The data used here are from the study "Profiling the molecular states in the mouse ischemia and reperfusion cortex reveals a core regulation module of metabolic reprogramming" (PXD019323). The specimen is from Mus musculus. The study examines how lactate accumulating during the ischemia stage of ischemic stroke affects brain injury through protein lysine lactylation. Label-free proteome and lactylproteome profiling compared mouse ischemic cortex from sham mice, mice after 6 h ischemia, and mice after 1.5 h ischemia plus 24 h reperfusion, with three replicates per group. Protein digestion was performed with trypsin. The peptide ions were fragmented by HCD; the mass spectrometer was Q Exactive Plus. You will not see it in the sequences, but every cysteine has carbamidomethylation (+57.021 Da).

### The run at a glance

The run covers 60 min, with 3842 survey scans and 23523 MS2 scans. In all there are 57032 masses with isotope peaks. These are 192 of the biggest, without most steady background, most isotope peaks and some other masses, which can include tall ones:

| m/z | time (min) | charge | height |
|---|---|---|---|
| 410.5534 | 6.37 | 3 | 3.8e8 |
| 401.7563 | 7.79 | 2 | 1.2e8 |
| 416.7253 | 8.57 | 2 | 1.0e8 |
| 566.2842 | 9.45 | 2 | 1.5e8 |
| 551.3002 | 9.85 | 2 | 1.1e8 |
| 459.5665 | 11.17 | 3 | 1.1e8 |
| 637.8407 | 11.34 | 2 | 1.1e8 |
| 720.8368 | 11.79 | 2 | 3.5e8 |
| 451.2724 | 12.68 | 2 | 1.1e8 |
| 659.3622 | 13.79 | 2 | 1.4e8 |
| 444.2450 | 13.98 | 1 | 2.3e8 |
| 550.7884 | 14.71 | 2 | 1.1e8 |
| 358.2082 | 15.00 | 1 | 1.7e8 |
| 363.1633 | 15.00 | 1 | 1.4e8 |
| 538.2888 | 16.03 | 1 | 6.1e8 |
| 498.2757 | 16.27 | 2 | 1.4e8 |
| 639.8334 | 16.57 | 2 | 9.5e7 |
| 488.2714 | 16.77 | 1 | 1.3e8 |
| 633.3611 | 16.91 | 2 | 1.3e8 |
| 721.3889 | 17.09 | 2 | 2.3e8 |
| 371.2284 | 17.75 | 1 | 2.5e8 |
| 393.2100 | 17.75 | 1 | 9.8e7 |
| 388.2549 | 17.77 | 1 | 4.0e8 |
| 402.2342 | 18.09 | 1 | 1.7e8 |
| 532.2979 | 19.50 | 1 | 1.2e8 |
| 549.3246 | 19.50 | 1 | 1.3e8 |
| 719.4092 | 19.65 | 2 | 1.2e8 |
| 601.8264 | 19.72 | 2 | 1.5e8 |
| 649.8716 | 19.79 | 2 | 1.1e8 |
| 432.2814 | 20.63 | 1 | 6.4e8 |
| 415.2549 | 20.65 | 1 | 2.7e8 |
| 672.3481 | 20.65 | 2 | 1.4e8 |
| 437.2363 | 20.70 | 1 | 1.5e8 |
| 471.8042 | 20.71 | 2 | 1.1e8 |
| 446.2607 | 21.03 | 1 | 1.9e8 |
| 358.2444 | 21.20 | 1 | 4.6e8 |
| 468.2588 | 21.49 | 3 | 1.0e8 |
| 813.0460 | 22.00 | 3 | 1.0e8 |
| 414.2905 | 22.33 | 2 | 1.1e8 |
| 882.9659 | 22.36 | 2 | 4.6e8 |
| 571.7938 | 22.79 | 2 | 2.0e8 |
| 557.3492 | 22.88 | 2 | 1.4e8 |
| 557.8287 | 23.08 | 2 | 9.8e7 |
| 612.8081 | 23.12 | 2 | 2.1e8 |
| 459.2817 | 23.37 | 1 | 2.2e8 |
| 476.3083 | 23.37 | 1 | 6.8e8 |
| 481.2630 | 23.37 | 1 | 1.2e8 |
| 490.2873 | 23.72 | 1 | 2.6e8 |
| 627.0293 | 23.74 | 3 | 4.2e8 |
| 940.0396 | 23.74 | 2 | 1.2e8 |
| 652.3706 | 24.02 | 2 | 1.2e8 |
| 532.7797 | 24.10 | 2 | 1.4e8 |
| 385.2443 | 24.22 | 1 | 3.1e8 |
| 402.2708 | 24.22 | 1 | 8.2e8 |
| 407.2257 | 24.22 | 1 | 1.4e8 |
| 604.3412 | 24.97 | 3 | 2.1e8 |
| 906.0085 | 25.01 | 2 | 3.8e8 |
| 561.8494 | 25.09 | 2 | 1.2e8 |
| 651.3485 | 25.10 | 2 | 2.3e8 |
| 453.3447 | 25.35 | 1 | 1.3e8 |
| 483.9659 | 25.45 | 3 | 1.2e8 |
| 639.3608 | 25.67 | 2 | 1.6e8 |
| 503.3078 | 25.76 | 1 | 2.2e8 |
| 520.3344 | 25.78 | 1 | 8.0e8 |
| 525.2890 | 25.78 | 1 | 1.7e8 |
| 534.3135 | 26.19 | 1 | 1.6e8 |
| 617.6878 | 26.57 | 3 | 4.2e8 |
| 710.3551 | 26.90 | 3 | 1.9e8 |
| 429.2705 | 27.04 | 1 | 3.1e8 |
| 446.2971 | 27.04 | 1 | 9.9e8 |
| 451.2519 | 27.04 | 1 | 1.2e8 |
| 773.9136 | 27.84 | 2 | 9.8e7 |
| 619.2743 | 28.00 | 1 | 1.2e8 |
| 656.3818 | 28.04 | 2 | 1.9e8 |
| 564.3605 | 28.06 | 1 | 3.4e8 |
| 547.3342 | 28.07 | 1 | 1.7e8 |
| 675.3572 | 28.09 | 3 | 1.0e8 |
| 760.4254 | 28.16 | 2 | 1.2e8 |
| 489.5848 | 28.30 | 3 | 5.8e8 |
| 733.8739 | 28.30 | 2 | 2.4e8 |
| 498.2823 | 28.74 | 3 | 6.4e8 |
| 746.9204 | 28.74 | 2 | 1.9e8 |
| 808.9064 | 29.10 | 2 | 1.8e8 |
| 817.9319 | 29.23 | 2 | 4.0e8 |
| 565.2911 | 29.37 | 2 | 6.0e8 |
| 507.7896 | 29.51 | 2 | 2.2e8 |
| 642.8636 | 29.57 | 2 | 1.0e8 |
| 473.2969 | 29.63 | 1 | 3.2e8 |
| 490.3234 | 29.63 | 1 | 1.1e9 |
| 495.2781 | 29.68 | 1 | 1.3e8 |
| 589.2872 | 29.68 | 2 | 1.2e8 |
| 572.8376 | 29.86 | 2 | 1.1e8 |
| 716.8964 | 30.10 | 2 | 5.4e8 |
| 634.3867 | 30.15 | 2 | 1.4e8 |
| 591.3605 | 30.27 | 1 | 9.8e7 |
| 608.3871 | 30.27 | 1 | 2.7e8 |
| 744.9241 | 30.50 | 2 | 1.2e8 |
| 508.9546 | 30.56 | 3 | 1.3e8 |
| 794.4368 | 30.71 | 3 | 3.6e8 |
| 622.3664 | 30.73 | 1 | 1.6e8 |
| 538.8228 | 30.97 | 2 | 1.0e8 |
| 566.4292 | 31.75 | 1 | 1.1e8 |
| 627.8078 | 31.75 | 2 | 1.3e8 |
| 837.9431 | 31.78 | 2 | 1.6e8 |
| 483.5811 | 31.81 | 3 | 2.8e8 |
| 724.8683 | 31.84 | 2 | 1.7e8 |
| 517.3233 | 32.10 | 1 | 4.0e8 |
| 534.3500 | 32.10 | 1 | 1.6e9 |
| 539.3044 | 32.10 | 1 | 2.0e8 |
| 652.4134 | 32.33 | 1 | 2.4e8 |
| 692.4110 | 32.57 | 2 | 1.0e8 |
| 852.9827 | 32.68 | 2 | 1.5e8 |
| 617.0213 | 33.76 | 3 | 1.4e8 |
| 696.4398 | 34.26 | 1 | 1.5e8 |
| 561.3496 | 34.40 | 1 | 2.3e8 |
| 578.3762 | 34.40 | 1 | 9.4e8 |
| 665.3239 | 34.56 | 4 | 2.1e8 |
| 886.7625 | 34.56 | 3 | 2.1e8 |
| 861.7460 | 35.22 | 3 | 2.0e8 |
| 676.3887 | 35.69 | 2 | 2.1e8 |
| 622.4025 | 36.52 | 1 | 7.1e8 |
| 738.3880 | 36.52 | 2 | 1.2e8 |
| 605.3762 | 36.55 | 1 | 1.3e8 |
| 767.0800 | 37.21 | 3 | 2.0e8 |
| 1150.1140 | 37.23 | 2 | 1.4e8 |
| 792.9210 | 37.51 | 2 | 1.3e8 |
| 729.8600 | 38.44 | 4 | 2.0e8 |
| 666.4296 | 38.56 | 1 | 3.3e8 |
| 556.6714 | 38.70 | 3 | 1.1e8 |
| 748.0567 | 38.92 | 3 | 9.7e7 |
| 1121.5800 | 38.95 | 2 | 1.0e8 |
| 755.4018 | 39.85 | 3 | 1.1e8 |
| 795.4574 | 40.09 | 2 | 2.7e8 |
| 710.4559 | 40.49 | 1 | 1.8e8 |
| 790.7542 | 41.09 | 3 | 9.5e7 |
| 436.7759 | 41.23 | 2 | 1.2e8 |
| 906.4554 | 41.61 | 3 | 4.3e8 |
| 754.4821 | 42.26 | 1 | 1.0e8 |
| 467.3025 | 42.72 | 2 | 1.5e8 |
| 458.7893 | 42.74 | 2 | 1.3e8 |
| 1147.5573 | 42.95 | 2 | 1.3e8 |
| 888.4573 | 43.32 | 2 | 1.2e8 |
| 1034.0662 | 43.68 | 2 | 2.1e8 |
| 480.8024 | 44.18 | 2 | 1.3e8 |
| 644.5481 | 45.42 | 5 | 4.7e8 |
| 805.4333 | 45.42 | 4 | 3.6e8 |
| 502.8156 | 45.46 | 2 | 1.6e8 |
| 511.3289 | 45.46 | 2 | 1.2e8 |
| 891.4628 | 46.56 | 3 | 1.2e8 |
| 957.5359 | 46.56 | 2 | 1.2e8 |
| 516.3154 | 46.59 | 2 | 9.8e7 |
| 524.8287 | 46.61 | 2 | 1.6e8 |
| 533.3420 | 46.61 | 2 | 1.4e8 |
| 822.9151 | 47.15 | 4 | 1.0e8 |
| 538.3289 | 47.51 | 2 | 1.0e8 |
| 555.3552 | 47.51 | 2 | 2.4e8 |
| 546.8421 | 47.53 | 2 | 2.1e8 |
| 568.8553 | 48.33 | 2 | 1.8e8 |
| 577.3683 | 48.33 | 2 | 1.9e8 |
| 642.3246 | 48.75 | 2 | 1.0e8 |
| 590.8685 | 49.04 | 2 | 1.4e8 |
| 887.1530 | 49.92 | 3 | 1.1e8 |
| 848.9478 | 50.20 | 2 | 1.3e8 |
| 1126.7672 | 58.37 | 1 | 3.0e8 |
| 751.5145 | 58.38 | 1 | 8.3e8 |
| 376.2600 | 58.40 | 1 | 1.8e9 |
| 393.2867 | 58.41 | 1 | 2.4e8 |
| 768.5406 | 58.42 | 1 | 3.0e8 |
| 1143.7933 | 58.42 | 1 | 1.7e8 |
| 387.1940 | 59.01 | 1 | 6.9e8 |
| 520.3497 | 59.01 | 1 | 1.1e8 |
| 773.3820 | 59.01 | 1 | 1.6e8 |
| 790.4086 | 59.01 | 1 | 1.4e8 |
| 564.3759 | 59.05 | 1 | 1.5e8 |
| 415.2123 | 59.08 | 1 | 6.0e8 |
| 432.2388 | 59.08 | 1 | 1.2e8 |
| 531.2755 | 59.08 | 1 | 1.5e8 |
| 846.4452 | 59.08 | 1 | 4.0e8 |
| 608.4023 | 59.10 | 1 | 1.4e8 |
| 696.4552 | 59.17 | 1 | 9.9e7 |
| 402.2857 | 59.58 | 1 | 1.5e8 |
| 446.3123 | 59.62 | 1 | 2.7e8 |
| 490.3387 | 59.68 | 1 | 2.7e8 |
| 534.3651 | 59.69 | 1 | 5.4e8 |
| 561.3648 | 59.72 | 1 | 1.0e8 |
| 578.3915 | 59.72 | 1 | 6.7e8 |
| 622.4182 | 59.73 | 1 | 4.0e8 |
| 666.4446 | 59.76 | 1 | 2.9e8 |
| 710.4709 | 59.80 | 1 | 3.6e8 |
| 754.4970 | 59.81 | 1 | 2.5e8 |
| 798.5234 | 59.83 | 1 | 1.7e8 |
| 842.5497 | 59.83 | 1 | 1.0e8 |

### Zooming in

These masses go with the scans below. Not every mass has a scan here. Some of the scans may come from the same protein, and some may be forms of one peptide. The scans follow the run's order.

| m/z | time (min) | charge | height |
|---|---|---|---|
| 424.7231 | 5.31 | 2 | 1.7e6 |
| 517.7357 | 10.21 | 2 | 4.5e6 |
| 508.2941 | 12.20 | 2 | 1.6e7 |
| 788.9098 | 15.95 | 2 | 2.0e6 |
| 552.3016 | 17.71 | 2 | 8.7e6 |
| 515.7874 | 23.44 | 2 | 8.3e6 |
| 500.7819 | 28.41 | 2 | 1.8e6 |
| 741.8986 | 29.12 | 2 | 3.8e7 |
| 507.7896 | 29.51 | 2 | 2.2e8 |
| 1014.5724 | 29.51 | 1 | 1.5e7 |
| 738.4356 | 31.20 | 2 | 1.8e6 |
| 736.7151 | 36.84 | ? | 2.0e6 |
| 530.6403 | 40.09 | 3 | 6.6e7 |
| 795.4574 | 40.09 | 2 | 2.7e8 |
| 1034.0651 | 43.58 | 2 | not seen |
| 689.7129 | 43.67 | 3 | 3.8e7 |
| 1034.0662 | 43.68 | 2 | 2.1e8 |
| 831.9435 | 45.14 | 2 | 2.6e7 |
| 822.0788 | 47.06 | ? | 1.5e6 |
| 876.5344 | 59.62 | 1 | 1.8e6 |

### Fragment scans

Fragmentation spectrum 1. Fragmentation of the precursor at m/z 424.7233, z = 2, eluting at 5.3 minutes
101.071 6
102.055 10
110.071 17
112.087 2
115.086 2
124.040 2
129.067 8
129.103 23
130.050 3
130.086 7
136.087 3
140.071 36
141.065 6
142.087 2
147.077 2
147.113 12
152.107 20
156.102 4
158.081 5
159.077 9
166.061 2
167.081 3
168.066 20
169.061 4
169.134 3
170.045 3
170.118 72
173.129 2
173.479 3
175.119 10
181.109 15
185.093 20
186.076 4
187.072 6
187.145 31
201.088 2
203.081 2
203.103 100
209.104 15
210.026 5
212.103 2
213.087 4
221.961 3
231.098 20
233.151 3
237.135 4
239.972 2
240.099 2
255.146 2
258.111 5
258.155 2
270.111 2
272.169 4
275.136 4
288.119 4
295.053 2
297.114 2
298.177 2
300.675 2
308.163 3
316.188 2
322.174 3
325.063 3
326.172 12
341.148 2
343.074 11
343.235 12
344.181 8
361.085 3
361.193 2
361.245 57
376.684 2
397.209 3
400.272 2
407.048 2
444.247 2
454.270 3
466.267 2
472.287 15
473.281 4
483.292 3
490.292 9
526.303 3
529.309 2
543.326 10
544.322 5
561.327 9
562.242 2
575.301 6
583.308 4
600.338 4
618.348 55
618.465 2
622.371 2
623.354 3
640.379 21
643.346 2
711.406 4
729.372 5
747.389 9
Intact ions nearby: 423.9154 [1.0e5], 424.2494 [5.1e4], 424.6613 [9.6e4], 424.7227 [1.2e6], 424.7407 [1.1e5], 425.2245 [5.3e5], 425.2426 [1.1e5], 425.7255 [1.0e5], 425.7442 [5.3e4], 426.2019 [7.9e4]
Peaks accounted for:
m/z 102.055: imm(E)
m/z 129.103: y1-H2O
m/z 130.086: y1-NH3
m/z 147.113: y1
m/z 203.103: a2
m/z 213.087: b2-H2O
m/z 231.098: b2
m/z 240.099: int(EGA-H2O)
m/z 258.111: int(EGA)
m/z 270.111: b3-H2O
m/z 288.119: b3
m/z 300.675: y5-H2O++
m/z 341.148: b4-H2O
m/z 343.235: y2-H2O
m/z 361.245: y2
m/z 490.292: y3
m/z 561.327: y4
m/z 600.338: y5-H2O
m/z 618.348: y5
m/z 747.389: y6
Proposed sequence: TEGAEK(+86.04)K (confidence 90%)
From: 14-3-3 protein zeta/delta (Ywhaz, P63101)

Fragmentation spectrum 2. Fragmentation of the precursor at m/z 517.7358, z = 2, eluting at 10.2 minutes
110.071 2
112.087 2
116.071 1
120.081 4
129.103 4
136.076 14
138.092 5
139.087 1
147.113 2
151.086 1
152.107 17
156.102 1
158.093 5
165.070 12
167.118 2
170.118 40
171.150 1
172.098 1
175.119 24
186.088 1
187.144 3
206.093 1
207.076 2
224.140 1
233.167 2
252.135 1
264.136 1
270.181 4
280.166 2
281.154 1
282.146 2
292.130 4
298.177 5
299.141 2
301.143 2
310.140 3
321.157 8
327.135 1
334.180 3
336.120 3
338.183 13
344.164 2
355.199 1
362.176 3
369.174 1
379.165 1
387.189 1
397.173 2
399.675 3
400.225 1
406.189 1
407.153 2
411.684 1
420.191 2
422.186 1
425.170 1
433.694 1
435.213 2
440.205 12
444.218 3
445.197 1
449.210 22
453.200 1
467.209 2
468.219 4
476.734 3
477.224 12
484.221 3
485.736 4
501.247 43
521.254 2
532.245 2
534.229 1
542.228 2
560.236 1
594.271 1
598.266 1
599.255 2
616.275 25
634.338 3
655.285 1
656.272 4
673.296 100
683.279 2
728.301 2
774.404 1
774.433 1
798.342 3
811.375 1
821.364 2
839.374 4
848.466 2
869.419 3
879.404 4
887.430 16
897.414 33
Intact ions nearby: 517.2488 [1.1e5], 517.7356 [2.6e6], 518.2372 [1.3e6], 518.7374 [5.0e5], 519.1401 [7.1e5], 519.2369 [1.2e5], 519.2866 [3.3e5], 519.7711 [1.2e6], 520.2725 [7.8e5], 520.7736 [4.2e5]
Peaks accounted for:
m/z 112.087: imm(R-NH3)
m/z 136.076: imm(Y)
m/z 158.093: y1-NH3
m/z 175.119: y1
m/z 298.177: b2-CH4SO
m/z 299.141: int(YY-CO)
m/z 321.157: y2-NH3
m/z 327.135: int(YY)
m/z 334.180: a2
m/z 336.120: int(GDY)
m/z 338.183: y2
m/z 344.164: b2-H2O
m/z 355.199: b3-CH4SO
m/z 362.176: b2
m/z 387.189: int(K(+86.04)GD)
m/z 435.213: y6-H2O++
m/z 444.218: y6++
m/z 484.221: y3-NH3
m/z 485.736: prec-CH4SO++
m/z 501.247: y3
m/z 534.229: b4
m/z 598.266: y4-H2O
m/z 616.275: y4
m/z 655.285: y5-H2O
m/z 656.272: y5-NH3
m/z 673.296: y5
m/z 869.419: y6-H2O
m/z 887.430: y6
Proposed sequence: M(+15.99)K(+86.04)GDYYR (confidence 90%)
From: 14-3-3 protein zeta/delta (Ywhaz, P63101) (or a close relative)

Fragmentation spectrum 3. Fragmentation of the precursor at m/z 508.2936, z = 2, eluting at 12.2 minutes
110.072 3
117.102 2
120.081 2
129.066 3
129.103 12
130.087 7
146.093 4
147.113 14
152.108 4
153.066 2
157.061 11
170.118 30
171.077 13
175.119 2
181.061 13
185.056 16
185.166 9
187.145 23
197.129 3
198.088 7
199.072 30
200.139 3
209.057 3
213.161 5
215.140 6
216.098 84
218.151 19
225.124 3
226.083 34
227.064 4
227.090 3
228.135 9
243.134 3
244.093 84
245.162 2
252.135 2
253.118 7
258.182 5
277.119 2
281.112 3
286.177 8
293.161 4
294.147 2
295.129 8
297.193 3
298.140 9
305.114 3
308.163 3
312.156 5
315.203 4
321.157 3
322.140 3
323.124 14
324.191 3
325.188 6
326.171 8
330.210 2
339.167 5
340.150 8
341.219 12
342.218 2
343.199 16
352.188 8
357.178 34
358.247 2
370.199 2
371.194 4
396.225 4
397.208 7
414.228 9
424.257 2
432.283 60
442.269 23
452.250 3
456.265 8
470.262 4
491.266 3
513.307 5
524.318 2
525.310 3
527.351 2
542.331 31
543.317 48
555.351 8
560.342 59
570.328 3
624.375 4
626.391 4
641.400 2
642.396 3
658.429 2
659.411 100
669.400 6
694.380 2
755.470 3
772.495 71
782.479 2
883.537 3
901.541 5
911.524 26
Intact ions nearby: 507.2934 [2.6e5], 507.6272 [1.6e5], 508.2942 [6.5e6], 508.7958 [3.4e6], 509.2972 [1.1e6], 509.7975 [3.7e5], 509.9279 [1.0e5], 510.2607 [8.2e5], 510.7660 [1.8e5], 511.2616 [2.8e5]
Peaks accounted for:
m/z 129.103: y1-H2O
m/z 130.087: y1-NH3
m/z 147.113: y1
m/z 185.166: int(LV-CO)
m/z 200.139: y2-H2O
m/z 213.161: int(LV)
m/z 215.140: int(EL-CO)
m/z 216.098: a2
m/z 218.151: y2
m/z 225.124: int(EL-H2O)
m/z 226.083: b2-H2O
m/z 227.064: b2-NH3
m/z 228.135: int(VQ)
m/z 243.134: int(EL)
m/z 244.093: b2
m/z 258.182: int(K(+86.04)A-CO)
m/z 286.177: int(K(+86.04)A)
m/z 315.203: int(QK(+86.04)-CO)
m/z 330.210: y5++
m/z 339.167: b3-H2O
m/z 340.150: b3-NH3
m/z 341.219: int(LVQ)
m/z 343.199: int(QK(+86.04))
m/z 357.178: b3
m/z 432.283: y3
m/z 442.269: y7-H2O++
m/z 470.262: int(ELVQ)
m/z 513.307: int(VQK(+86.04)A)
m/z 542.331: y4-H2O
m/z 543.317: y4-NH3
m/z 555.351: int(LVQK(+86.04))
m/z 560.342: y4
m/z 659.411: y5
m/z 755.470: y6-NH3
m/z 772.495: y6
m/z 901.541: y7
Proposed sequence: NELVQK(+86.04)AK (confidence 90%)
From: 14-3-3 protein zeta/delta (Ywhaz, P63101)

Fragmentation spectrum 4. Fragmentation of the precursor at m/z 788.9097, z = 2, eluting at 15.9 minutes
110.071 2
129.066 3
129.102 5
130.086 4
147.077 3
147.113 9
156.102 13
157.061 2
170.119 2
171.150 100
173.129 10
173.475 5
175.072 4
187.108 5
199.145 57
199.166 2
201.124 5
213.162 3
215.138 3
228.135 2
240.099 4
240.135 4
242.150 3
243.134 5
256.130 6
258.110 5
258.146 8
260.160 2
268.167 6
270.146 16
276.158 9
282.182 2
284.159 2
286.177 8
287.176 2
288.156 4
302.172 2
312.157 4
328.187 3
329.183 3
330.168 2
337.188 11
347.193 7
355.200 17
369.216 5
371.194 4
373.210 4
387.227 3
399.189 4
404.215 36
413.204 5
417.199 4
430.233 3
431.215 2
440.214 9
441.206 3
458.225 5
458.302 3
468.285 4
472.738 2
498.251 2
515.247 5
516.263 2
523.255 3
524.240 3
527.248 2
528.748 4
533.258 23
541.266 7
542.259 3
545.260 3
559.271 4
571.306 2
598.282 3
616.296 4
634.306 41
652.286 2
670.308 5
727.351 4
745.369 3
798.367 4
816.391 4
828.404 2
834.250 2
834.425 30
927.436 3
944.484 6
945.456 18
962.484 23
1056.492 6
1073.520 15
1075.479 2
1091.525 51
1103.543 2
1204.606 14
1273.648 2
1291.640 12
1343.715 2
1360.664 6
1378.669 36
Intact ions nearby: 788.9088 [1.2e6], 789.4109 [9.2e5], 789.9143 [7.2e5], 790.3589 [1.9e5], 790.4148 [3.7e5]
Peaks accounted for:
m/z 129.066: int(GA)
m/z 129.102: y1-H2O
m/z 130.086: y1-NH3
m/z 147.077: int(SS-CO)
m/z 147.113: y1
m/z 157.061: int(SS-H2O)
m/z 171.150: a2
m/z 173.129: int(SI-CO)
m/z 175.072: int(SS)
m/z 187.108: int(VS)
m/z 199.145: b2
m/z 201.124: int(SI)
m/z 215.138: int(IE-CO)
m/z 240.099: int(EQ-H2O)
m/z 243.134: int(IE)
m/z 258.110: int(EQ)
m/z 258.146: y2-H2O
m/z 268.167: b3-H2O
m/z 270.146: int(SSI-H2O)
m/z 276.158: y2
m/z 284.159: int(K(+72.02)T-H2O)
m/z 286.177: b3
m/z 288.156: int(SSI)
m/z 302.172: int(K(+72.02)T)
m/z 329.183: y3-H2O
m/z 330.168: y3-NH3
m/z 347.193: y3
m/z 355.200: b4-H2O
m/z 371.194: int(IEQ)
m/z 373.210: b4
m/z 387.227: int(VSSI)
m/z 404.215: y4
m/z 413.204: int(K(+72.02)TE-H2O)
m/z 417.199: int(SSIE)
m/z 430.233: int(QK(+72.02)T)
m/z 431.215: int(K(+72.02)TE)
m/z 440.214: int(EQK(+72.02)-H2O)
m/z 458.225: int(EQK(+72.02))
m/z 468.285: b5-H2O
m/z 472.738: y8-H2O++
m/z 515.247: y5-H2O
m/z 533.258: y5
m/z 559.271: int(EQK(+72.02)T)
m/z 571.306: int(IEQK(+72.02))
m/z 616.296: y6-H2O
m/z 634.306: y6
m/z 834.425: y7
m/z 945.456: y8-NH3
m/z 962.484: y8
m/z 1073.520: y9-H2O
m/z 1091.525: y9
m/z 1204.606: y10
m/z 1291.640: y11
m/z 1360.664: y12-H2O
m/z 1378.669: y12
Proposed sequence: VVSSIEQK(+72.02)TEGAEK (confidence 90%)
From: 14-3-3 protein zeta/delta (Ywhaz, P63101)

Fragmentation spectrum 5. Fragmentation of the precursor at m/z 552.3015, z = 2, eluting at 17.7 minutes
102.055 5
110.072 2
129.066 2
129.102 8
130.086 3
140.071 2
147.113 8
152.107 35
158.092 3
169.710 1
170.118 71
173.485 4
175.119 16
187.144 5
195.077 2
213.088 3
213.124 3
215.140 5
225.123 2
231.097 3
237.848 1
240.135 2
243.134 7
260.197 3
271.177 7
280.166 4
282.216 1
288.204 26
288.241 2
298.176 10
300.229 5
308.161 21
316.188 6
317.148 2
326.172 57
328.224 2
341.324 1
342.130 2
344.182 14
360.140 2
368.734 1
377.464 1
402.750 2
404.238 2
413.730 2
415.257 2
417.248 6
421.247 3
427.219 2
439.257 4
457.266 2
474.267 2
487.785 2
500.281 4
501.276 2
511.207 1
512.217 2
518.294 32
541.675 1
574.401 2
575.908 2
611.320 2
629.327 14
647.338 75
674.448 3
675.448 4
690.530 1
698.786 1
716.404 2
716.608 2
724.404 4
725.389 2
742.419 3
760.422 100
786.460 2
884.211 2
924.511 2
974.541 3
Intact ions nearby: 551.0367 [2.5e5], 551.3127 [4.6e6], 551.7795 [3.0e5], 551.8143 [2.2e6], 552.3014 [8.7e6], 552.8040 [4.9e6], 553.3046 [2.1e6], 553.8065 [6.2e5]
Peaks accounted for:
m/z 102.055: a1
m/z 158.092: y1-NH3
m/z 175.119: y1
m/z 213.088: int(ET-H2O)
m/z 215.140: int(IE-CO)
m/z 225.123: int(IE-H2O)
m/z 231.097: int(ET)
m/z 243.134: int(IE)
m/z 271.177: y2-NH3
m/z 288.204: y2
m/z 300.229: int(K(+86.04)I-CO)
m/z 316.188: a2
m/z 326.172: b2-H2O
m/z 328.224: int(K(+86.04)I)
m/z 342.130: int(ETE-H2O)
m/z 344.182: b2
m/z 360.140: int(ETE)
m/z 417.248: y3
m/z 439.257: b3-H2O
m/z 457.266: b3
m/z 487.785: y7++
m/z 500.281: y4-H2O
m/z 518.294: y4
m/z 629.327: y5-H2O
m/z 647.338: y5
m/z 760.422: y6
Proposed sequence: EK(+86.04)IETELR (confidence 90%)
From: 14-3-3 protein zeta/delta (Ywhaz, P63101)

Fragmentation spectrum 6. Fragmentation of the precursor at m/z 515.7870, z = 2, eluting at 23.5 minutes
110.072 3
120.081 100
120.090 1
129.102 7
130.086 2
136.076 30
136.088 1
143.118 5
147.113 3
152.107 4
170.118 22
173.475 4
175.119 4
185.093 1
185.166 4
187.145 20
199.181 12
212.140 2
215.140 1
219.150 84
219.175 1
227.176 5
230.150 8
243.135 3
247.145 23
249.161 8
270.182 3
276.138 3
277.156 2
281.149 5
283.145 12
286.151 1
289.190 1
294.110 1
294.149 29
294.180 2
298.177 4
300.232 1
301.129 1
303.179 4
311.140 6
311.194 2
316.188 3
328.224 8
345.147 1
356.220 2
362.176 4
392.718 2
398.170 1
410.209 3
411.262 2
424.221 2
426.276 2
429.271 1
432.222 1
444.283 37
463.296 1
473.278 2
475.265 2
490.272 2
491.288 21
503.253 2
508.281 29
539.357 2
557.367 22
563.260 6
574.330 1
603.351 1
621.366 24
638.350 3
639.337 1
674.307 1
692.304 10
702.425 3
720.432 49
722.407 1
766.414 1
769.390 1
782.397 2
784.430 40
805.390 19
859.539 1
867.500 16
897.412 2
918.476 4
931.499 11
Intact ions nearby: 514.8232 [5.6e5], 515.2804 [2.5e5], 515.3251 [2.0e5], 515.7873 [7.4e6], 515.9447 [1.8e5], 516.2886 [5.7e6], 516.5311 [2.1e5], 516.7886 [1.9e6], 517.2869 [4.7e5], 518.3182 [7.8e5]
Peaks accounted for:
m/z 120.081: imm(F)
m/z 129.102: y1-H2O
m/z 130.086: y1-NH3
m/z 136.076: imm(Y)
m/z 147.113: y1
m/z 219.150: a2
m/z 230.150: y2-CH4SO
m/z 247.145: b2
m/z 249.161: int(YL-CO)
m/z 276.138: y2-H2O
m/z 277.156: int(YL)
m/z 283.145: int(FY-CO)
m/z 294.149: y2
m/z 300.232: int(LK(+86.04)-CO)
m/z 311.140: int(FY)
m/z 328.224: int(LK(+86.04))
m/z 362.176: int(K(+86.04)M(+15.99))
m/z 392.718: y5++
m/z 410.209: b3
m/z 424.221: int(FYL)
m/z 444.283: y3-CH4SO
m/z 490.272: y3-H2O
m/z 491.288: int(YLK(+86.04))
m/z 508.281: y3
m/z 557.367: y4-CH4SO
m/z 603.351: y4-H2O
m/z 621.366: y4
m/z 720.432: y5-CH4SO
m/z 784.430: y5
m/z 867.500: y6-CH4SO
m/z 931.499: y6
Proposed sequence: VFYLK(+86.04)M(+15.99)K (confidence 90%)
From: 14-3-3 protein zeta/delta (Ywhaz, P63101) (or a close relative)

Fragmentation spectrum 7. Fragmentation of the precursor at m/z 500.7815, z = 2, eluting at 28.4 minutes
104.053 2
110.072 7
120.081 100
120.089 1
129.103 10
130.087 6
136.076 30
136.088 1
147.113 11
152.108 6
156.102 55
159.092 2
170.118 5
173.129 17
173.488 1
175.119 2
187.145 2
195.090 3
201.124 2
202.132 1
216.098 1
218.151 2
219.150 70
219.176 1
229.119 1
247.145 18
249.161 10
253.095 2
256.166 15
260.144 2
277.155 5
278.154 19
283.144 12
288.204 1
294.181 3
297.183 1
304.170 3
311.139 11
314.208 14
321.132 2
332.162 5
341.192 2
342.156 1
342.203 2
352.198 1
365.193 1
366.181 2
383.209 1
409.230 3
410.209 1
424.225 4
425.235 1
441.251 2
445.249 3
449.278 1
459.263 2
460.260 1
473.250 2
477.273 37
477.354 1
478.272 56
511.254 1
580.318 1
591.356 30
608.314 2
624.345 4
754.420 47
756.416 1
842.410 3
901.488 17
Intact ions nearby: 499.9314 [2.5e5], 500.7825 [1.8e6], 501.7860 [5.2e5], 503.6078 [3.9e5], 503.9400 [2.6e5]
Compared with scan 6, the neutral mass is about 30.01 Da lighter. Shared peaks include scan 6's b2, b3 and y1. Moved by the same mass: that scan's y3 to 478.272, y4 to 591.356, y5 to 754.420, y6 to 901.488.
Peaks accounted for:
m/z 104.053: imm(M)
m/z 120.081: imm(F)
m/z 129.103: y1-H2O
m/z 130.087: y1-NH3
m/z 136.076: imm(Y)
m/z 147.113: y1
m/z 219.150: a2
m/z 247.145: b2
m/z 249.161: int(YL-CO)
m/z 260.144: y2-H2O
m/z 277.155: int(YL)
m/z 278.154: y2
m/z 283.144: int(FY-CO)
m/z 304.170: int(K(+72.02)M-CO)
m/z 311.139: int(FY)
m/z 314.208: int(LK(+72.02))
m/z 332.162: int(K(+72.02)M)
m/z 410.209: b3
m/z 424.225: int(FYL)
m/z 445.249: int(LK(+72.02)M)
m/z 460.260: y3-H2O
m/z 477.273: int(YLK(+72.02))
m/z 478.272: y3
m/z 591.356: y4
m/z 608.314: int(YLK(+72.02)M)
m/z 624.345: int(FYLK(+72.02))
m/z 754.420: y5
m/z 901.488: y6
Proposed sequence: VFYLK(+72.02)MK (confidence 90%)
From: 14-3-3 protein zeta/delta (Ywhaz, P63101) (or a close relative)

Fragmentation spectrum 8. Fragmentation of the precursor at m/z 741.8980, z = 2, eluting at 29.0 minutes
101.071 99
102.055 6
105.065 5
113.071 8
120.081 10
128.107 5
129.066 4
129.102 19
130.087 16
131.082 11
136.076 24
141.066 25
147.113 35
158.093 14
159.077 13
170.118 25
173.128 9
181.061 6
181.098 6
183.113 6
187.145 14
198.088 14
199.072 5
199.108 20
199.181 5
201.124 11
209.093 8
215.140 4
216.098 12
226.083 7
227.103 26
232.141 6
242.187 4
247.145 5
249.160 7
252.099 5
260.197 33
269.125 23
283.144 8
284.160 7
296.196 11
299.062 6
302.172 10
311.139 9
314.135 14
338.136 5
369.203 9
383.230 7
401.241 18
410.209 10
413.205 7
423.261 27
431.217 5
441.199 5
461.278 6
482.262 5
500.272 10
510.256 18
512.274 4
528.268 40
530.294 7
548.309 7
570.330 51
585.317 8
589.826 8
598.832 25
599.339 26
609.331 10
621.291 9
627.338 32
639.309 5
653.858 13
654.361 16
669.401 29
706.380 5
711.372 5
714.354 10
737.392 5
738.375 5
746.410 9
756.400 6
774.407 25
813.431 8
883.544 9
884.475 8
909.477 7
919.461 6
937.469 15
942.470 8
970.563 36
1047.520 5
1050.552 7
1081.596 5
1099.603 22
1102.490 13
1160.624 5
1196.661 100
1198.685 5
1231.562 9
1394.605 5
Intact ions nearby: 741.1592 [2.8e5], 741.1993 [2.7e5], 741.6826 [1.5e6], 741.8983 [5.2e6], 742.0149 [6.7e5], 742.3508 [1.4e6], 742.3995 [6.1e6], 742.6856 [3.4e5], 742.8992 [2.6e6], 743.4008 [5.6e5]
Peaks accounted for:
m/z 101.071: imm(Q)
m/z 102.055: imm(E)
m/z 120.081: imm(F)
m/z 129.102: y1-H2O
m/z 130.087: y1-NH3
m/z 131.082: a2
m/z 136.076: imm(Y)
m/z 141.066: b2-H2O
m/z 147.113: y1
m/z 159.077: b2
m/z 242.187: y2-H2O
m/z 260.197: y2
m/z 269.125: b3-H2O
m/z 314.135: int(PES)
m/z 383.230: int(SK(+86.04)V-H2O)
m/z 401.241: int(SK(+86.04)V)
m/z 410.209: int(VFY)
m/z 413.205: int(ESK(+86.04)-H2O)
m/z 423.261: y3
m/z 431.217: int(ESK(+86.04))
m/z 461.278: int(K(+86.04)VF)
m/z 528.268: int(PESK(+86.04))
m/z 548.309: int(SK(+86.04)VF)
m/z 570.330: y4
m/z 589.826: y9-H2O++
m/z 598.832: y9++
m/z 599.339: y9++ iso1
m/z 627.338: int(PESK(+86.04)V)
m/z 653.858: y10-H2O++
m/z 654.361: y10-H2O++ iso1
m/z 669.401: y5
m/z 706.380: y11++
m/z 774.407: int(PESK(+86.04)VF)
m/z 970.563: y7
m/z 1081.596: y8-H2O
m/z 1099.603: y8
m/z 1196.661: y9
Proposed sequence: ASQPESK(+86.04)VFYLK (confidence 90%)
From: 14-3-3 protein zeta/delta (Ywhaz, P63101)

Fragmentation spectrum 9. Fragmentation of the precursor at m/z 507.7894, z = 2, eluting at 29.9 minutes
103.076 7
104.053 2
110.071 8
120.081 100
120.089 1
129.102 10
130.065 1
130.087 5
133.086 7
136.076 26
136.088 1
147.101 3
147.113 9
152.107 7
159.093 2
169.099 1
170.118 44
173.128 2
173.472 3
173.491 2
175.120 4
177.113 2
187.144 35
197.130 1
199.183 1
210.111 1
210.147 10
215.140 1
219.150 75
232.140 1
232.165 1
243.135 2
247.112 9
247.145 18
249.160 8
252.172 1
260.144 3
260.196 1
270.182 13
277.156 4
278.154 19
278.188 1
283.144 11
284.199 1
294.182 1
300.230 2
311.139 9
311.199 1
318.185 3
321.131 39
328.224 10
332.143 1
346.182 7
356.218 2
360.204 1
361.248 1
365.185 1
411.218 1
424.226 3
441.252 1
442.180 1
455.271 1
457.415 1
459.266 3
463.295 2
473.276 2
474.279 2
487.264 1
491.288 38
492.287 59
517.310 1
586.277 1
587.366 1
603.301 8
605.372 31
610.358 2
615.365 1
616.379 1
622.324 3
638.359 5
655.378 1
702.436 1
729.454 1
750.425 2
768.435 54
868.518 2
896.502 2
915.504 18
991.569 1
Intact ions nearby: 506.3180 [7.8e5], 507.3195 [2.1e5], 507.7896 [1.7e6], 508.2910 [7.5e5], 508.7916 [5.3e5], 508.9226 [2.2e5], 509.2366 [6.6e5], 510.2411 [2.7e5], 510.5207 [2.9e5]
Against scan 6, the neutral mass is about 16.00 Da lighter. Recurring here: scan 6's b2 and y1. Shifted by that mass: that scan's y2 to 278.154, y3 to 492.287, y4 to 605.372, y5 to 768.435, y6 to 915.504.
Peaks accounted for:
m/z 104.053: imm(M)
m/z 120.081: imm(F)
m/z 129.102: y1-H2O
m/z 130.087: y1-NH3
m/z 136.076: imm(Y)
m/z 147.113: y1
m/z 219.150: a2
m/z 247.145: b2
m/z 249.160: int(YL-CO)
m/z 260.144: y2-H2O
m/z 277.156: int(YL)
m/z 278.154: y2
m/z 283.144: int(FY-CO)
m/z 300.230: int(LK(+86.04)-CO)
m/z 311.139: int(FY)
m/z 318.185: int(K(+86.04)M-CO)
m/z 328.224: int(LK(+86.04))
m/z 346.182: int(K(+86.04)M)
m/z 424.226: int(FYL)
m/z 459.266: int(LK(+86.04)M)
m/z 474.279: y3-H2O
m/z 491.288: int(YLK(+86.04))
m/z 492.287: y3
m/z 605.372: y4
m/z 622.324: int(YLK(+86.04)M)
m/z 638.359: int(FYLK(+86.04))
m/z 768.435: y5
m/z 915.504: y6
Proposed sequence: VFYLK(+86.04)MK (confidence 90%)
From: 14-3-3 protein zeta/delta (Ywhaz, P63101) (or a close relative)

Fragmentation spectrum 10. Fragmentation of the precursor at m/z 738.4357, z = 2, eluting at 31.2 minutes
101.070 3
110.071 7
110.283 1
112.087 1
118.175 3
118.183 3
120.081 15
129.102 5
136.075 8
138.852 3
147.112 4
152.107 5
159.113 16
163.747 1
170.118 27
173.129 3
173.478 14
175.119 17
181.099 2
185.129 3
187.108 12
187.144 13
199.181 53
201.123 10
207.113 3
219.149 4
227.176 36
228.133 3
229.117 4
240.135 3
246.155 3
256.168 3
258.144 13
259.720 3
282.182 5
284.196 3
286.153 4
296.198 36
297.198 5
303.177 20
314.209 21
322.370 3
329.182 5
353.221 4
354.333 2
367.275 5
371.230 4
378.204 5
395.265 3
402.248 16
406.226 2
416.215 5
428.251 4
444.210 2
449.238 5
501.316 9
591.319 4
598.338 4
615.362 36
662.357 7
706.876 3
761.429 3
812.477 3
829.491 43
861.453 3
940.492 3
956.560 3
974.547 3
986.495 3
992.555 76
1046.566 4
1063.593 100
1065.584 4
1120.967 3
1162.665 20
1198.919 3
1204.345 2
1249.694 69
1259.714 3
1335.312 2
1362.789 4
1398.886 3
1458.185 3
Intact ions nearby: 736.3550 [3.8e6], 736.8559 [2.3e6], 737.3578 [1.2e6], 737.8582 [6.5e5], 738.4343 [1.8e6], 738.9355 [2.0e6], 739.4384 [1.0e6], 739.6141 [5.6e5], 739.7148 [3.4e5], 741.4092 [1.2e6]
Peaks accounted for:
m/z 112.087: imm(R-NH3)
m/z 136.075: imm(Y)
m/z 159.113: int(SV-CO)
m/z 173.129: int(LS-CO)
m/z 175.119: y1
m/z 187.108: int(SV)
m/z 199.181: a2
m/z 201.123: int(LS)
m/z 227.176: b2
m/z 228.133: int(VGA)
m/z 240.135: int(SVA-H2O)
m/z 246.155: y2
m/z 256.168: int(VVG)
m/z 258.144: int(SVA)
m/z 286.153: y3-NH3
m/z 296.198: b3-H2O
m/z 303.177: y3
m/z 314.209: b3
m/z 329.182: int(K(+86.04)N)
m/z 371.230: int(LSVA)
m/z 378.204: int(YK(+86.04))
m/z 395.265: b4-H2O
m/z 402.248: y4
m/z 428.251: int(K(+86.04)NV)
m/z 449.238: int(AYK(+86.04))
m/z 501.316: y5
m/z 591.319: int(YK(+86.04)NV)
m/z 598.338: y6-NH3
m/z 615.362: y6
m/z 829.491: y7
m/z 992.555: y8
m/z 1046.566: y9-NH3
m/z 1063.593: y9
m/z 1162.665: y10
m/z 1249.694: y11
m/z 1362.789: y12
Proposed sequence: LLSVAYK(+86.04)NVVGAR (confidence 90%)
From: 14-3-3 protein zeta/delta (Ywhaz, P63101) (or a close relative)

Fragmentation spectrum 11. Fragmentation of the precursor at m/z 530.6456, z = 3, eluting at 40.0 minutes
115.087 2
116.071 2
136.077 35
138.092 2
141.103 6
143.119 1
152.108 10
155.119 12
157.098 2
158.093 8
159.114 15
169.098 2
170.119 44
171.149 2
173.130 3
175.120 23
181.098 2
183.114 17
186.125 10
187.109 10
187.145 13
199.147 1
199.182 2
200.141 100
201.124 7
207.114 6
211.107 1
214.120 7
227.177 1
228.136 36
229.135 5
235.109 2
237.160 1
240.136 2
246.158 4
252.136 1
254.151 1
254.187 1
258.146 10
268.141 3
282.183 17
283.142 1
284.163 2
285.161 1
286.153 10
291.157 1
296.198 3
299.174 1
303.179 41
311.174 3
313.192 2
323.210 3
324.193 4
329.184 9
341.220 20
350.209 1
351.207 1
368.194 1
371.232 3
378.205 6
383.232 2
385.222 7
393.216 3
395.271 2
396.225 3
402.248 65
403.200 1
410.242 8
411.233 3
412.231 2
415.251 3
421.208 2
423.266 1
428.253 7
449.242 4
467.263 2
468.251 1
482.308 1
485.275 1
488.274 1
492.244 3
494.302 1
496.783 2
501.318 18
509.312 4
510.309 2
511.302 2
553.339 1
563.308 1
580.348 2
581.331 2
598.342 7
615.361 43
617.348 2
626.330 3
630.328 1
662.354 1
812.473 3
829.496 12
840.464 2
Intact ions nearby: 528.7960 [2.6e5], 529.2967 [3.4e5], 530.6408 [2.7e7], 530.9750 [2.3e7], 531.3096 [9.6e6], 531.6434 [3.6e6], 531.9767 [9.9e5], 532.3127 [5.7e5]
Compared with scan 10, this peptide measures about 114.06 Da heavier. Shared peaks include that scan's y1, y2, y3, y4, y5, y6 and y7.
Peaks accounted for:
m/z 136.077: imm(Y)
m/z 157.098: int(VG)
m/z 158.093: y1-NH3
m/z 159.114: int(SV-CO)
m/z 169.098: int(SV-H2O)
m/z 171.149: int(VV-CO)
m/z 173.130: int(LS-CO)
m/z 175.120: y1
m/z 183.114: int(LS-H2O)
m/z 186.125: int(NV-CO)
m/z 187.109: int(SV)
m/z 199.147: int(VV)
m/z 199.182: int(LL-CO)
m/z 200.141: a2
m/z 201.124: int(LS)
m/z 207.114: int(AY-CO)
m/z 211.107: b2-NH3
m/z 214.120: int(NV)
m/z 227.177: int(LL)
m/z 228.136: b2
m/z 235.109: int(AY)
m/z 240.136: int(SVA-H2O)
m/z 246.158: y2
m/z 258.146: int(SVA)
m/z 286.153: y3-NH3
m/z 303.179: y3
m/z 313.192: int(NVV)
m/z 323.210: b3-H2O
m/z 324.193: b3-NH3
m/z 329.184: int(K(+86.04)N)
m/z 341.220: b3
m/z 350.209: int(YK(+86.04)-CO)
m/z 371.232: int(LSVA)
m/z 378.205: int(YK(+86.04))
m/z 385.222: y4-NH3
m/z 402.248: y4
m/z 410.242: b4-H2O
m/z 415.251: y7++
m/z 421.208: int(SVAY)
m/z 428.253: b4
m/z 449.242: int(AYK(+86.04))
m/z 496.783: y8++
m/z 501.318: y5
m/z 509.312: b5-H2O
m/z 580.348: b6-H2O
m/z 581.331: b6-NH3
m/z 615.361: y6
m/z 812.473: y7-NH3
m/z 829.496: y7
Proposed sequence: NLLSVAYK(+86.04)NVVGAR (confidence 90%)
From: 14-3-3 protein zeta/delta (Ywhaz, P63101) (or a close relative)

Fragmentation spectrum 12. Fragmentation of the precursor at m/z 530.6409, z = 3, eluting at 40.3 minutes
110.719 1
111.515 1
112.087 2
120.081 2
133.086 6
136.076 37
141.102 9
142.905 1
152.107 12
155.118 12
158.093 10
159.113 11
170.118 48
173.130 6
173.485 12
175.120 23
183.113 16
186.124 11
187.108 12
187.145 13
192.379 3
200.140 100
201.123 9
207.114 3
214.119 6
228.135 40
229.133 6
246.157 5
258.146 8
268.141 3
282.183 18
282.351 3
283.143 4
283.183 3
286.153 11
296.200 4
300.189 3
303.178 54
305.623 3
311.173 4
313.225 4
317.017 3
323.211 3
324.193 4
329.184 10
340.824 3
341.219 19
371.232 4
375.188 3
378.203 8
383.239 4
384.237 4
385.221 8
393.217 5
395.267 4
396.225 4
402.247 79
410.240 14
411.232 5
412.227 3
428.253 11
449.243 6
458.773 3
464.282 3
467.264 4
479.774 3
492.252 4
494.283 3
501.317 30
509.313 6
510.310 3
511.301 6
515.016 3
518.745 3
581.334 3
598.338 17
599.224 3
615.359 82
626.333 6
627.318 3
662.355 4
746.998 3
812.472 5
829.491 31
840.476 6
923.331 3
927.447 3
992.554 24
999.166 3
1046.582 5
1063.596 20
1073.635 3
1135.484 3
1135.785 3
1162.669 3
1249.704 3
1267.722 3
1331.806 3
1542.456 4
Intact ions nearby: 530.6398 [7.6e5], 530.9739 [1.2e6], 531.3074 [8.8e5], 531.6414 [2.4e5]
Same precursor as scan 11 and at about the same time. Shared peaks include that scan's b4, y1, y2, y3, y4, y5, y6 and y7.
Peaks accounted for:
m/z 112.087: imm(R-NH3)
m/z 136.076: imm(Y)
m/z 158.093: y1-NH3
m/z 159.113: int(SV-CO)
m/z 173.130: int(LS-CO)
m/z 175.120: y1
m/z 183.113: int(LS-H2O)
m/z 186.124: int(NV-CO)
m/z 187.108: int(SV)
m/z 200.140: a2
m/z 201.123: int(LS)
m/z 214.119: int(NV)
m/z 228.135: b2
m/z 229.133: y2-NH3
m/z 246.157: y2
m/z 258.146: int(SVA)
m/z 286.153: y3-NH3
m/z 303.178: y3
m/z 313.225: a3
m/z 323.211: b3-H2O
m/z 324.193: b3-NH3
m/z 329.184: int(K(+86.04)N)
m/z 341.219: b3
m/z 371.232: int(LSVA)
m/z 378.203: int(YK(+86.04))
m/z 384.237: y4-H2O
m/z 385.221: y4-NH3
m/z 402.247: y4
m/z 410.240: b4-H2O
m/z 428.253: b4
m/z 449.243: int(AYK(+86.04))
m/z 501.317: y5
m/z 509.313: b5-H2O
m/z 581.334: b6-NH3
m/z 598.338: y6-NH3
m/z 615.359: y6
m/z 812.472: y7-NH3
m/z 829.491: y7
m/z 992.554: y8
m/z 1063.596: y9
m/z 1162.669: y10
m/z 1249.704: y11
Proposed sequence: NLLSVAYK(+86.04)NVVGAR (confidence 90%)
From: 14-3-3 protein zeta/delta (Ywhaz, P63101) (or a close relative)

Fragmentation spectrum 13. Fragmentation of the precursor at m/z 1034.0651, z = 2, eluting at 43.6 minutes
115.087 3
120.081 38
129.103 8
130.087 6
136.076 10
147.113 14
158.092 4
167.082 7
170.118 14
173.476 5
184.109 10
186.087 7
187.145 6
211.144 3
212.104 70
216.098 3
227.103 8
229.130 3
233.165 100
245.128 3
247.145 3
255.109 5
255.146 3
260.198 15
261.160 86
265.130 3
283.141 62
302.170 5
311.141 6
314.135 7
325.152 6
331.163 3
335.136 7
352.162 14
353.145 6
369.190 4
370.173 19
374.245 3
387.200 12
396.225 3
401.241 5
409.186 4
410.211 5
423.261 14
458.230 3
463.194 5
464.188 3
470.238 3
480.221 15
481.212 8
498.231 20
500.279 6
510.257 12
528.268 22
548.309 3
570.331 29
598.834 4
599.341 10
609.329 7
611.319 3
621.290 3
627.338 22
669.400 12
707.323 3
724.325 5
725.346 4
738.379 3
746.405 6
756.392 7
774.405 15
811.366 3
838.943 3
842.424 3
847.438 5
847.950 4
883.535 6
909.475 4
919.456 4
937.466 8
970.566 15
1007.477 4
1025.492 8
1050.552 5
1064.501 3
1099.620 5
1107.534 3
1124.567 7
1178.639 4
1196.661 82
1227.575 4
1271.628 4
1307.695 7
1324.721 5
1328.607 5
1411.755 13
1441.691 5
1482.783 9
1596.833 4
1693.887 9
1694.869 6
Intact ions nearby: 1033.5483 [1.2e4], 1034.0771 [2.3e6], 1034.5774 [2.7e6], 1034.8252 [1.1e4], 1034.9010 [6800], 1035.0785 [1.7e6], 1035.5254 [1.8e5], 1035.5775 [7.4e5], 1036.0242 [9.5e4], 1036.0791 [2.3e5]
Relative to scan 8, the neutral mass is about 584.33 Da heavier. Recurring here: that scan's y1, y2, y3, y4, y5, y7, y9 and y9++.
Peaks accounted for:
m/z 120.081: imm(F)
m/z 129.103: y1-H2O
m/z 130.087: y1-NH3
m/z 136.076: imm(Y)
m/z 147.113: y1
m/z 158.092: int(NA-CO)
m/z 184.109: int(PN-CO)
m/z 186.087: int(NA)
m/z 211.144: int(IP)
m/z 212.104: int(PN)
m/z 216.098: int(SQ)
m/z 227.103: int(PE)
m/z 233.165: a2
m/z 247.145: int(VF)
m/z 260.198: y2
m/z 261.160: b2
m/z 283.141: int(PNA)
m/z 302.170: int(SK(+86.04))
m/z 311.141: int(FY)
m/z 314.135: int(PES)
m/z 370.173: int(PNAS)
m/z 374.245: b3
m/z 396.225: int(IPNA)
m/z 401.241: int(SK(+86.04)V)
m/z 410.211: int(VFY)
m/z 423.261: y3
m/z 498.231: int(PNASQ)
m/z 528.268: int(PESK(+86.04))
m/z 548.309: int(SK(+86.04)VF)
m/z 570.331: y4
m/z 598.834: y9++
m/z 627.338: int(PESK(+86.04)V)
m/z 669.400: y5
m/z 774.405: int(PESK(+86.04)VF)
m/z 883.535: y6
m/z 970.566: y7
m/z 1196.661: y9
m/z 1307.695: y10-NH3
m/z 1324.721: y10
m/z 1411.755: y11
m/z 1482.783: y12
m/z 1596.833: y13
m/z 1693.887: y14
Proposed sequence: FLIPNASQPESK(+86.04)VFYLK (confidence 90%)
From: 14-3-3 protein zeta/delta (Ywhaz, P63101)

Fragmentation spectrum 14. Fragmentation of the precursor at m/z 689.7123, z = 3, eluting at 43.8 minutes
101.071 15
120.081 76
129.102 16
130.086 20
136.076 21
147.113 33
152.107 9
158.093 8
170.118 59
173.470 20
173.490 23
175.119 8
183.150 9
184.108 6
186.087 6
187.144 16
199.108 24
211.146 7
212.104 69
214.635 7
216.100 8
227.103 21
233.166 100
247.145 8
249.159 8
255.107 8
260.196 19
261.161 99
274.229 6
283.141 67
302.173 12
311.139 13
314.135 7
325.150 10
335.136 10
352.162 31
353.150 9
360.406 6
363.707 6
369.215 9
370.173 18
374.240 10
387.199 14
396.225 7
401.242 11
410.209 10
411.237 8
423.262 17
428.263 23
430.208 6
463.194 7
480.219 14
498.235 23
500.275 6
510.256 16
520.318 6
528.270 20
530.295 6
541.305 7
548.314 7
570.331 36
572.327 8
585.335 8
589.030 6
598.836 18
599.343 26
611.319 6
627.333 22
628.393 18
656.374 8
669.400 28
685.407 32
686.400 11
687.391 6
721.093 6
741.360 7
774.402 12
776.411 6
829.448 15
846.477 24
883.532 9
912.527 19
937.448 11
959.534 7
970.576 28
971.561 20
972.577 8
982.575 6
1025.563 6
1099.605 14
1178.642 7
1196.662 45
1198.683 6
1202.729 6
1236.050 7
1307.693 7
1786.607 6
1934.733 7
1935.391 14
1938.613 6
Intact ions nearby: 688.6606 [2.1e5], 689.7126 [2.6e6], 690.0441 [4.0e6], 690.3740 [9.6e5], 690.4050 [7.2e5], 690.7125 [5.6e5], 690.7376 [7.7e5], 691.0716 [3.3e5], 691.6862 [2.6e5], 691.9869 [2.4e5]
Same neutral mass as scan 13, at another charge and at about the same time. Shared peaks include that scan's y2, y3, y4, y5, y6, y7, y9 and y9++.
Peaks accounted for:
m/z 101.071: imm(Q)
m/z 120.081: imm(F)
m/z 129.102: y1-H2O
m/z 130.086: y1-NH3
m/z 136.076: imm(Y)
m/z 147.113: y1
m/z 233.166: a2
m/z 260.196: y2
m/z 261.161: b2
m/z 283.141: int(PNA)
m/z 314.135: int(PES)
m/z 370.173: int(PNAS)
m/z 374.240: b3
m/z 396.225: int(IPNA)
m/z 401.242: int(SK(+86.04)V)
m/z 410.209: int(VFY)
m/z 423.262: y3
m/z 498.235: int(PNASQ)
m/z 528.270: int(PESK(+86.04))
m/z 541.305: y8-H2O++
m/z 548.314: int(SK(+86.04)VF)
m/z 570.331: y4
m/z 585.335: b5
m/z 598.836: y9++
m/z 599.343: y9++ iso1
m/z 627.333: int(PESK(+86.04)V)
m/z 656.374: b6
m/z 669.400: y5
m/z 774.402: int(PESK(+86.04)VF)
m/z 883.532: y6
m/z 970.576: y7
m/z 1099.605: y8
m/z 1178.642: y9-H2O
m/z 1196.662: y9
m/z 1307.693: y10-NH3
Proposed sequence: FLIPNASQPESK(+86.04)VFYLK (confidence 90%)
From: 14-3-3 protein zeta/delta (Ywhaz, P63101)

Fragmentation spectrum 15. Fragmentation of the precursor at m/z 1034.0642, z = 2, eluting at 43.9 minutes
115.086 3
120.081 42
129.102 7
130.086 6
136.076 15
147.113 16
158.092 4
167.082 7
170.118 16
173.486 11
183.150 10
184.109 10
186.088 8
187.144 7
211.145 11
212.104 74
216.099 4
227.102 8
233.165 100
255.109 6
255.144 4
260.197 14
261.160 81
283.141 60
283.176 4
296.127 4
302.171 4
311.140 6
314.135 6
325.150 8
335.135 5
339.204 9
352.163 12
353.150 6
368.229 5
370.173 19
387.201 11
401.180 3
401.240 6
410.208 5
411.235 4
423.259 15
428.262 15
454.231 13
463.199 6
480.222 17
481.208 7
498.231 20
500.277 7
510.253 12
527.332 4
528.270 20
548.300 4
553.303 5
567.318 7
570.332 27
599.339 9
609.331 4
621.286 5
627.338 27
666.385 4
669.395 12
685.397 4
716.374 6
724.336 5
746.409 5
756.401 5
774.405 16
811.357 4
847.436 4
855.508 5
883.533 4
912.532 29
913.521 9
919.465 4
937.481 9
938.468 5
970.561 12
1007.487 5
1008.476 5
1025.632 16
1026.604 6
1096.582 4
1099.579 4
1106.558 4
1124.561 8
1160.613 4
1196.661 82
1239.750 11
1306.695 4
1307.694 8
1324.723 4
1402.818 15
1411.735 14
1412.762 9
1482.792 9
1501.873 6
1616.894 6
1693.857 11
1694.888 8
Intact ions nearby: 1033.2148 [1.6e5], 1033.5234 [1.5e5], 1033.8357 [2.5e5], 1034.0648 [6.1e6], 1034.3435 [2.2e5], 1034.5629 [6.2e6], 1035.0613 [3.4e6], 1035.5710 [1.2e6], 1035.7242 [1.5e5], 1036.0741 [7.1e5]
Same neutral mass as scan 14, in a different charge state and at about the same time. Shared peaks include scan 14's y1, y2, y3, y4, y5, y6, y7 and y9.
Peaks accounted for:
m/z 120.081: imm(F)
m/z 129.102: y1-H2O
m/z 130.086: y1-NH3
m/z 136.076: imm(Y)
m/z 147.113: y1
m/z 233.165: a2
m/z 260.197: y2
m/z 261.160: b2
m/z 283.141: int(PNA)
m/z 296.127: int(PES-H2O)
m/z 314.135: int(PES)
m/z 370.173: int(PNAS)
m/z 401.180: int(NASQ)
m/z 401.240: int(SK(+86.04)V)
m/z 410.208: int(VFY)
m/z 423.259: y3
m/z 498.231: int(PNASQ)
m/z 528.270: int(PESK(+86.04))
m/z 553.303: y4-NH3
m/z 567.318: b5-H2O
m/z 570.332: y4
m/z 627.338: int(PESK(+86.04)V)
m/z 669.395: y5
m/z 774.405: int(PESK(+86.04)VF)
m/z 847.436: y14++
m/z 883.533: y6
m/z 970.561: y7
m/z 1196.661: y9
m/z 1306.695: y10-H2O
m/z 1307.694: y10-NH3
m/z 1324.723: y10
m/z 1411.735: y11
m/z 1482.792: y12
m/z 1693.857: y14
Proposed sequence: FLIPNASQPESK(+86.04)VFYLK (confidence 90%)
From: 14-3-3 protein zeta/delta (Ywhaz, P63101)

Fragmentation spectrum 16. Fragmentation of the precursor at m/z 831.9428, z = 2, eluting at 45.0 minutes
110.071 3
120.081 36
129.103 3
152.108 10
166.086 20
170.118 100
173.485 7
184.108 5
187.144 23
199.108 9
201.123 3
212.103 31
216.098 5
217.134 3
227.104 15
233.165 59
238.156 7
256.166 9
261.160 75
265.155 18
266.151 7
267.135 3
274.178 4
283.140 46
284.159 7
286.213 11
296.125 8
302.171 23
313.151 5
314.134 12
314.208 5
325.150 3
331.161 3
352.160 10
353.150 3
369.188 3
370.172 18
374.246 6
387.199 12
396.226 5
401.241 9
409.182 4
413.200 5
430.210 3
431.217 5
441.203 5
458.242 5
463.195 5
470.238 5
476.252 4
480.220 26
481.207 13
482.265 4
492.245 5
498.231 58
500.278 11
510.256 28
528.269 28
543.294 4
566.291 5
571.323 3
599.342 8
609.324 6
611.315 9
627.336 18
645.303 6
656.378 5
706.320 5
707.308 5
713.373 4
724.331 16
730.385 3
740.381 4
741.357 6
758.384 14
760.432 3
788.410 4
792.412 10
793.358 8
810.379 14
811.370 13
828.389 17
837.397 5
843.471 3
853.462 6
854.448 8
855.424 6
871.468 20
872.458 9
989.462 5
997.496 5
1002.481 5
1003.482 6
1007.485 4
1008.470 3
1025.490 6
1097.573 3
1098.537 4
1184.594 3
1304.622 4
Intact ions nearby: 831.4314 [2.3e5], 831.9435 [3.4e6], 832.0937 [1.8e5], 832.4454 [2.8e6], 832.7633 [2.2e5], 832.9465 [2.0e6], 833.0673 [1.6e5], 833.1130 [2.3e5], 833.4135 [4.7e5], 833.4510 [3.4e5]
Relative to scan 15, the neutral mass is about 404.24 Da lighter. The peaks in common include that scan's b2. Shifted by that mass: scan 15's y4 to 166.086 (y1 here), y5 to 265.155 (y2 here), y9 to 792.412 (y6 here).
Peaks accounted for:
m/z 120.081: imm(F)
m/z 166.086: y1
m/z 233.165: a2
m/z 261.160: b2
m/z 265.155: y2
m/z 283.140: int(PNA)
m/z 296.125: int(PES-H2O)
m/z 313.151: int(SQP)
m/z 314.134: int(PES)
m/z 370.172: int(PNAS)
m/z 374.246: b3
m/z 396.226: int(IPNA)
m/z 401.241: int(SK(+86.04)V)
m/z 413.200: int(ESK(+86.04)-H2O)
m/z 431.217: int(ESK(+86.04))
m/z 498.231: int(PNASQ)
m/z 528.269: int(PESK(+86.04))
m/z 627.336: int(PESK(+86.04)V)
m/z 656.378: b6
m/z 792.412: y6
m/z 843.471: a8
m/z 853.462: b8-H2O
m/z 854.448: b8-NH3
m/z 871.468: b8
m/z 1097.573: b10
m/z 1184.594: b11
Proposed sequence: FLIPNASQPESK(+86.04)VF (confidence 90%)
From: 14-3-3 protein zeta/delta (Ywhaz, P63101)

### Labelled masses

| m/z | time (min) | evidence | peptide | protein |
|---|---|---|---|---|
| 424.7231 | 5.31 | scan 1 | TEGAEK(+86.04)K | Ywhaz |
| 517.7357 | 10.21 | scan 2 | M(+15.99)K(+86.04)GDYYR | Ywhaz (or a close relative) |
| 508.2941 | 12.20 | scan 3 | NELVQK(+86.04)AK | Ywhaz |
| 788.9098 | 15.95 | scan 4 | VVSSIEQK(+72.02)TEGAEK | Ywhaz |
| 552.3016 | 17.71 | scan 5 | EK(+86.04)IETELR | Ywhaz |
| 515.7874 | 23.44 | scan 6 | VFYLK(+86.04)M(+15.99)K | Ywhaz (or a close relative) |
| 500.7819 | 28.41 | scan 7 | VFYLK(+72.02)MK | Ywhaz (or a close relative) |
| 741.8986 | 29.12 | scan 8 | ASQPESK(+86.04)VFYLK | Ywhaz |
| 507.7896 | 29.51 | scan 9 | VFYLK(+86.04)MK | Ywhaz (or a close relative) |
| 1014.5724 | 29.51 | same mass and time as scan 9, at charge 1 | VFYLK(+86.04)MK | Ywhaz (or a close relative) |
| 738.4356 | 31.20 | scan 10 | LLSVAYK(+86.04)NVVGAR | Ywhaz (or a close relative) |
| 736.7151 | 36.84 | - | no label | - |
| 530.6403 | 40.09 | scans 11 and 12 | NLLSVAYK(+86.04)NVVGAR | Ywhaz (or a close relative) |
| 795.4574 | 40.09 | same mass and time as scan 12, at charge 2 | NLLSVAYK(+86.04)NVVGAR | Ywhaz (or a close relative) |
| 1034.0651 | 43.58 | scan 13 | FLIPNASQPESK(+86.04)VFYLK | Ywhaz |
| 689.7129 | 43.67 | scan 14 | FLIPNASQPESK(+86.04)VFYLK | Ywhaz |
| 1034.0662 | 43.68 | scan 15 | FLIPNASQPESK(+86.04)VFYLK | Ywhaz |
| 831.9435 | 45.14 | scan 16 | FLIPNASQPESK(+86.04)VF | Ywhaz |
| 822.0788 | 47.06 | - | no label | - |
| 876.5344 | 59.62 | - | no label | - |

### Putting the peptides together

- Scans 1, 2, 3, 4, 5, 6, 7, 8, 9, 10, 11, 12, 13, 14, 15 and 16: 11 peptides of 14-3-3 protein zeta/delta (Ywhaz, P63101). These scans cover residues 4-11, 42-55, 61-75, 84-91 and 104-127 of its 245 residues. 4 of the peptides could also come from a close relative.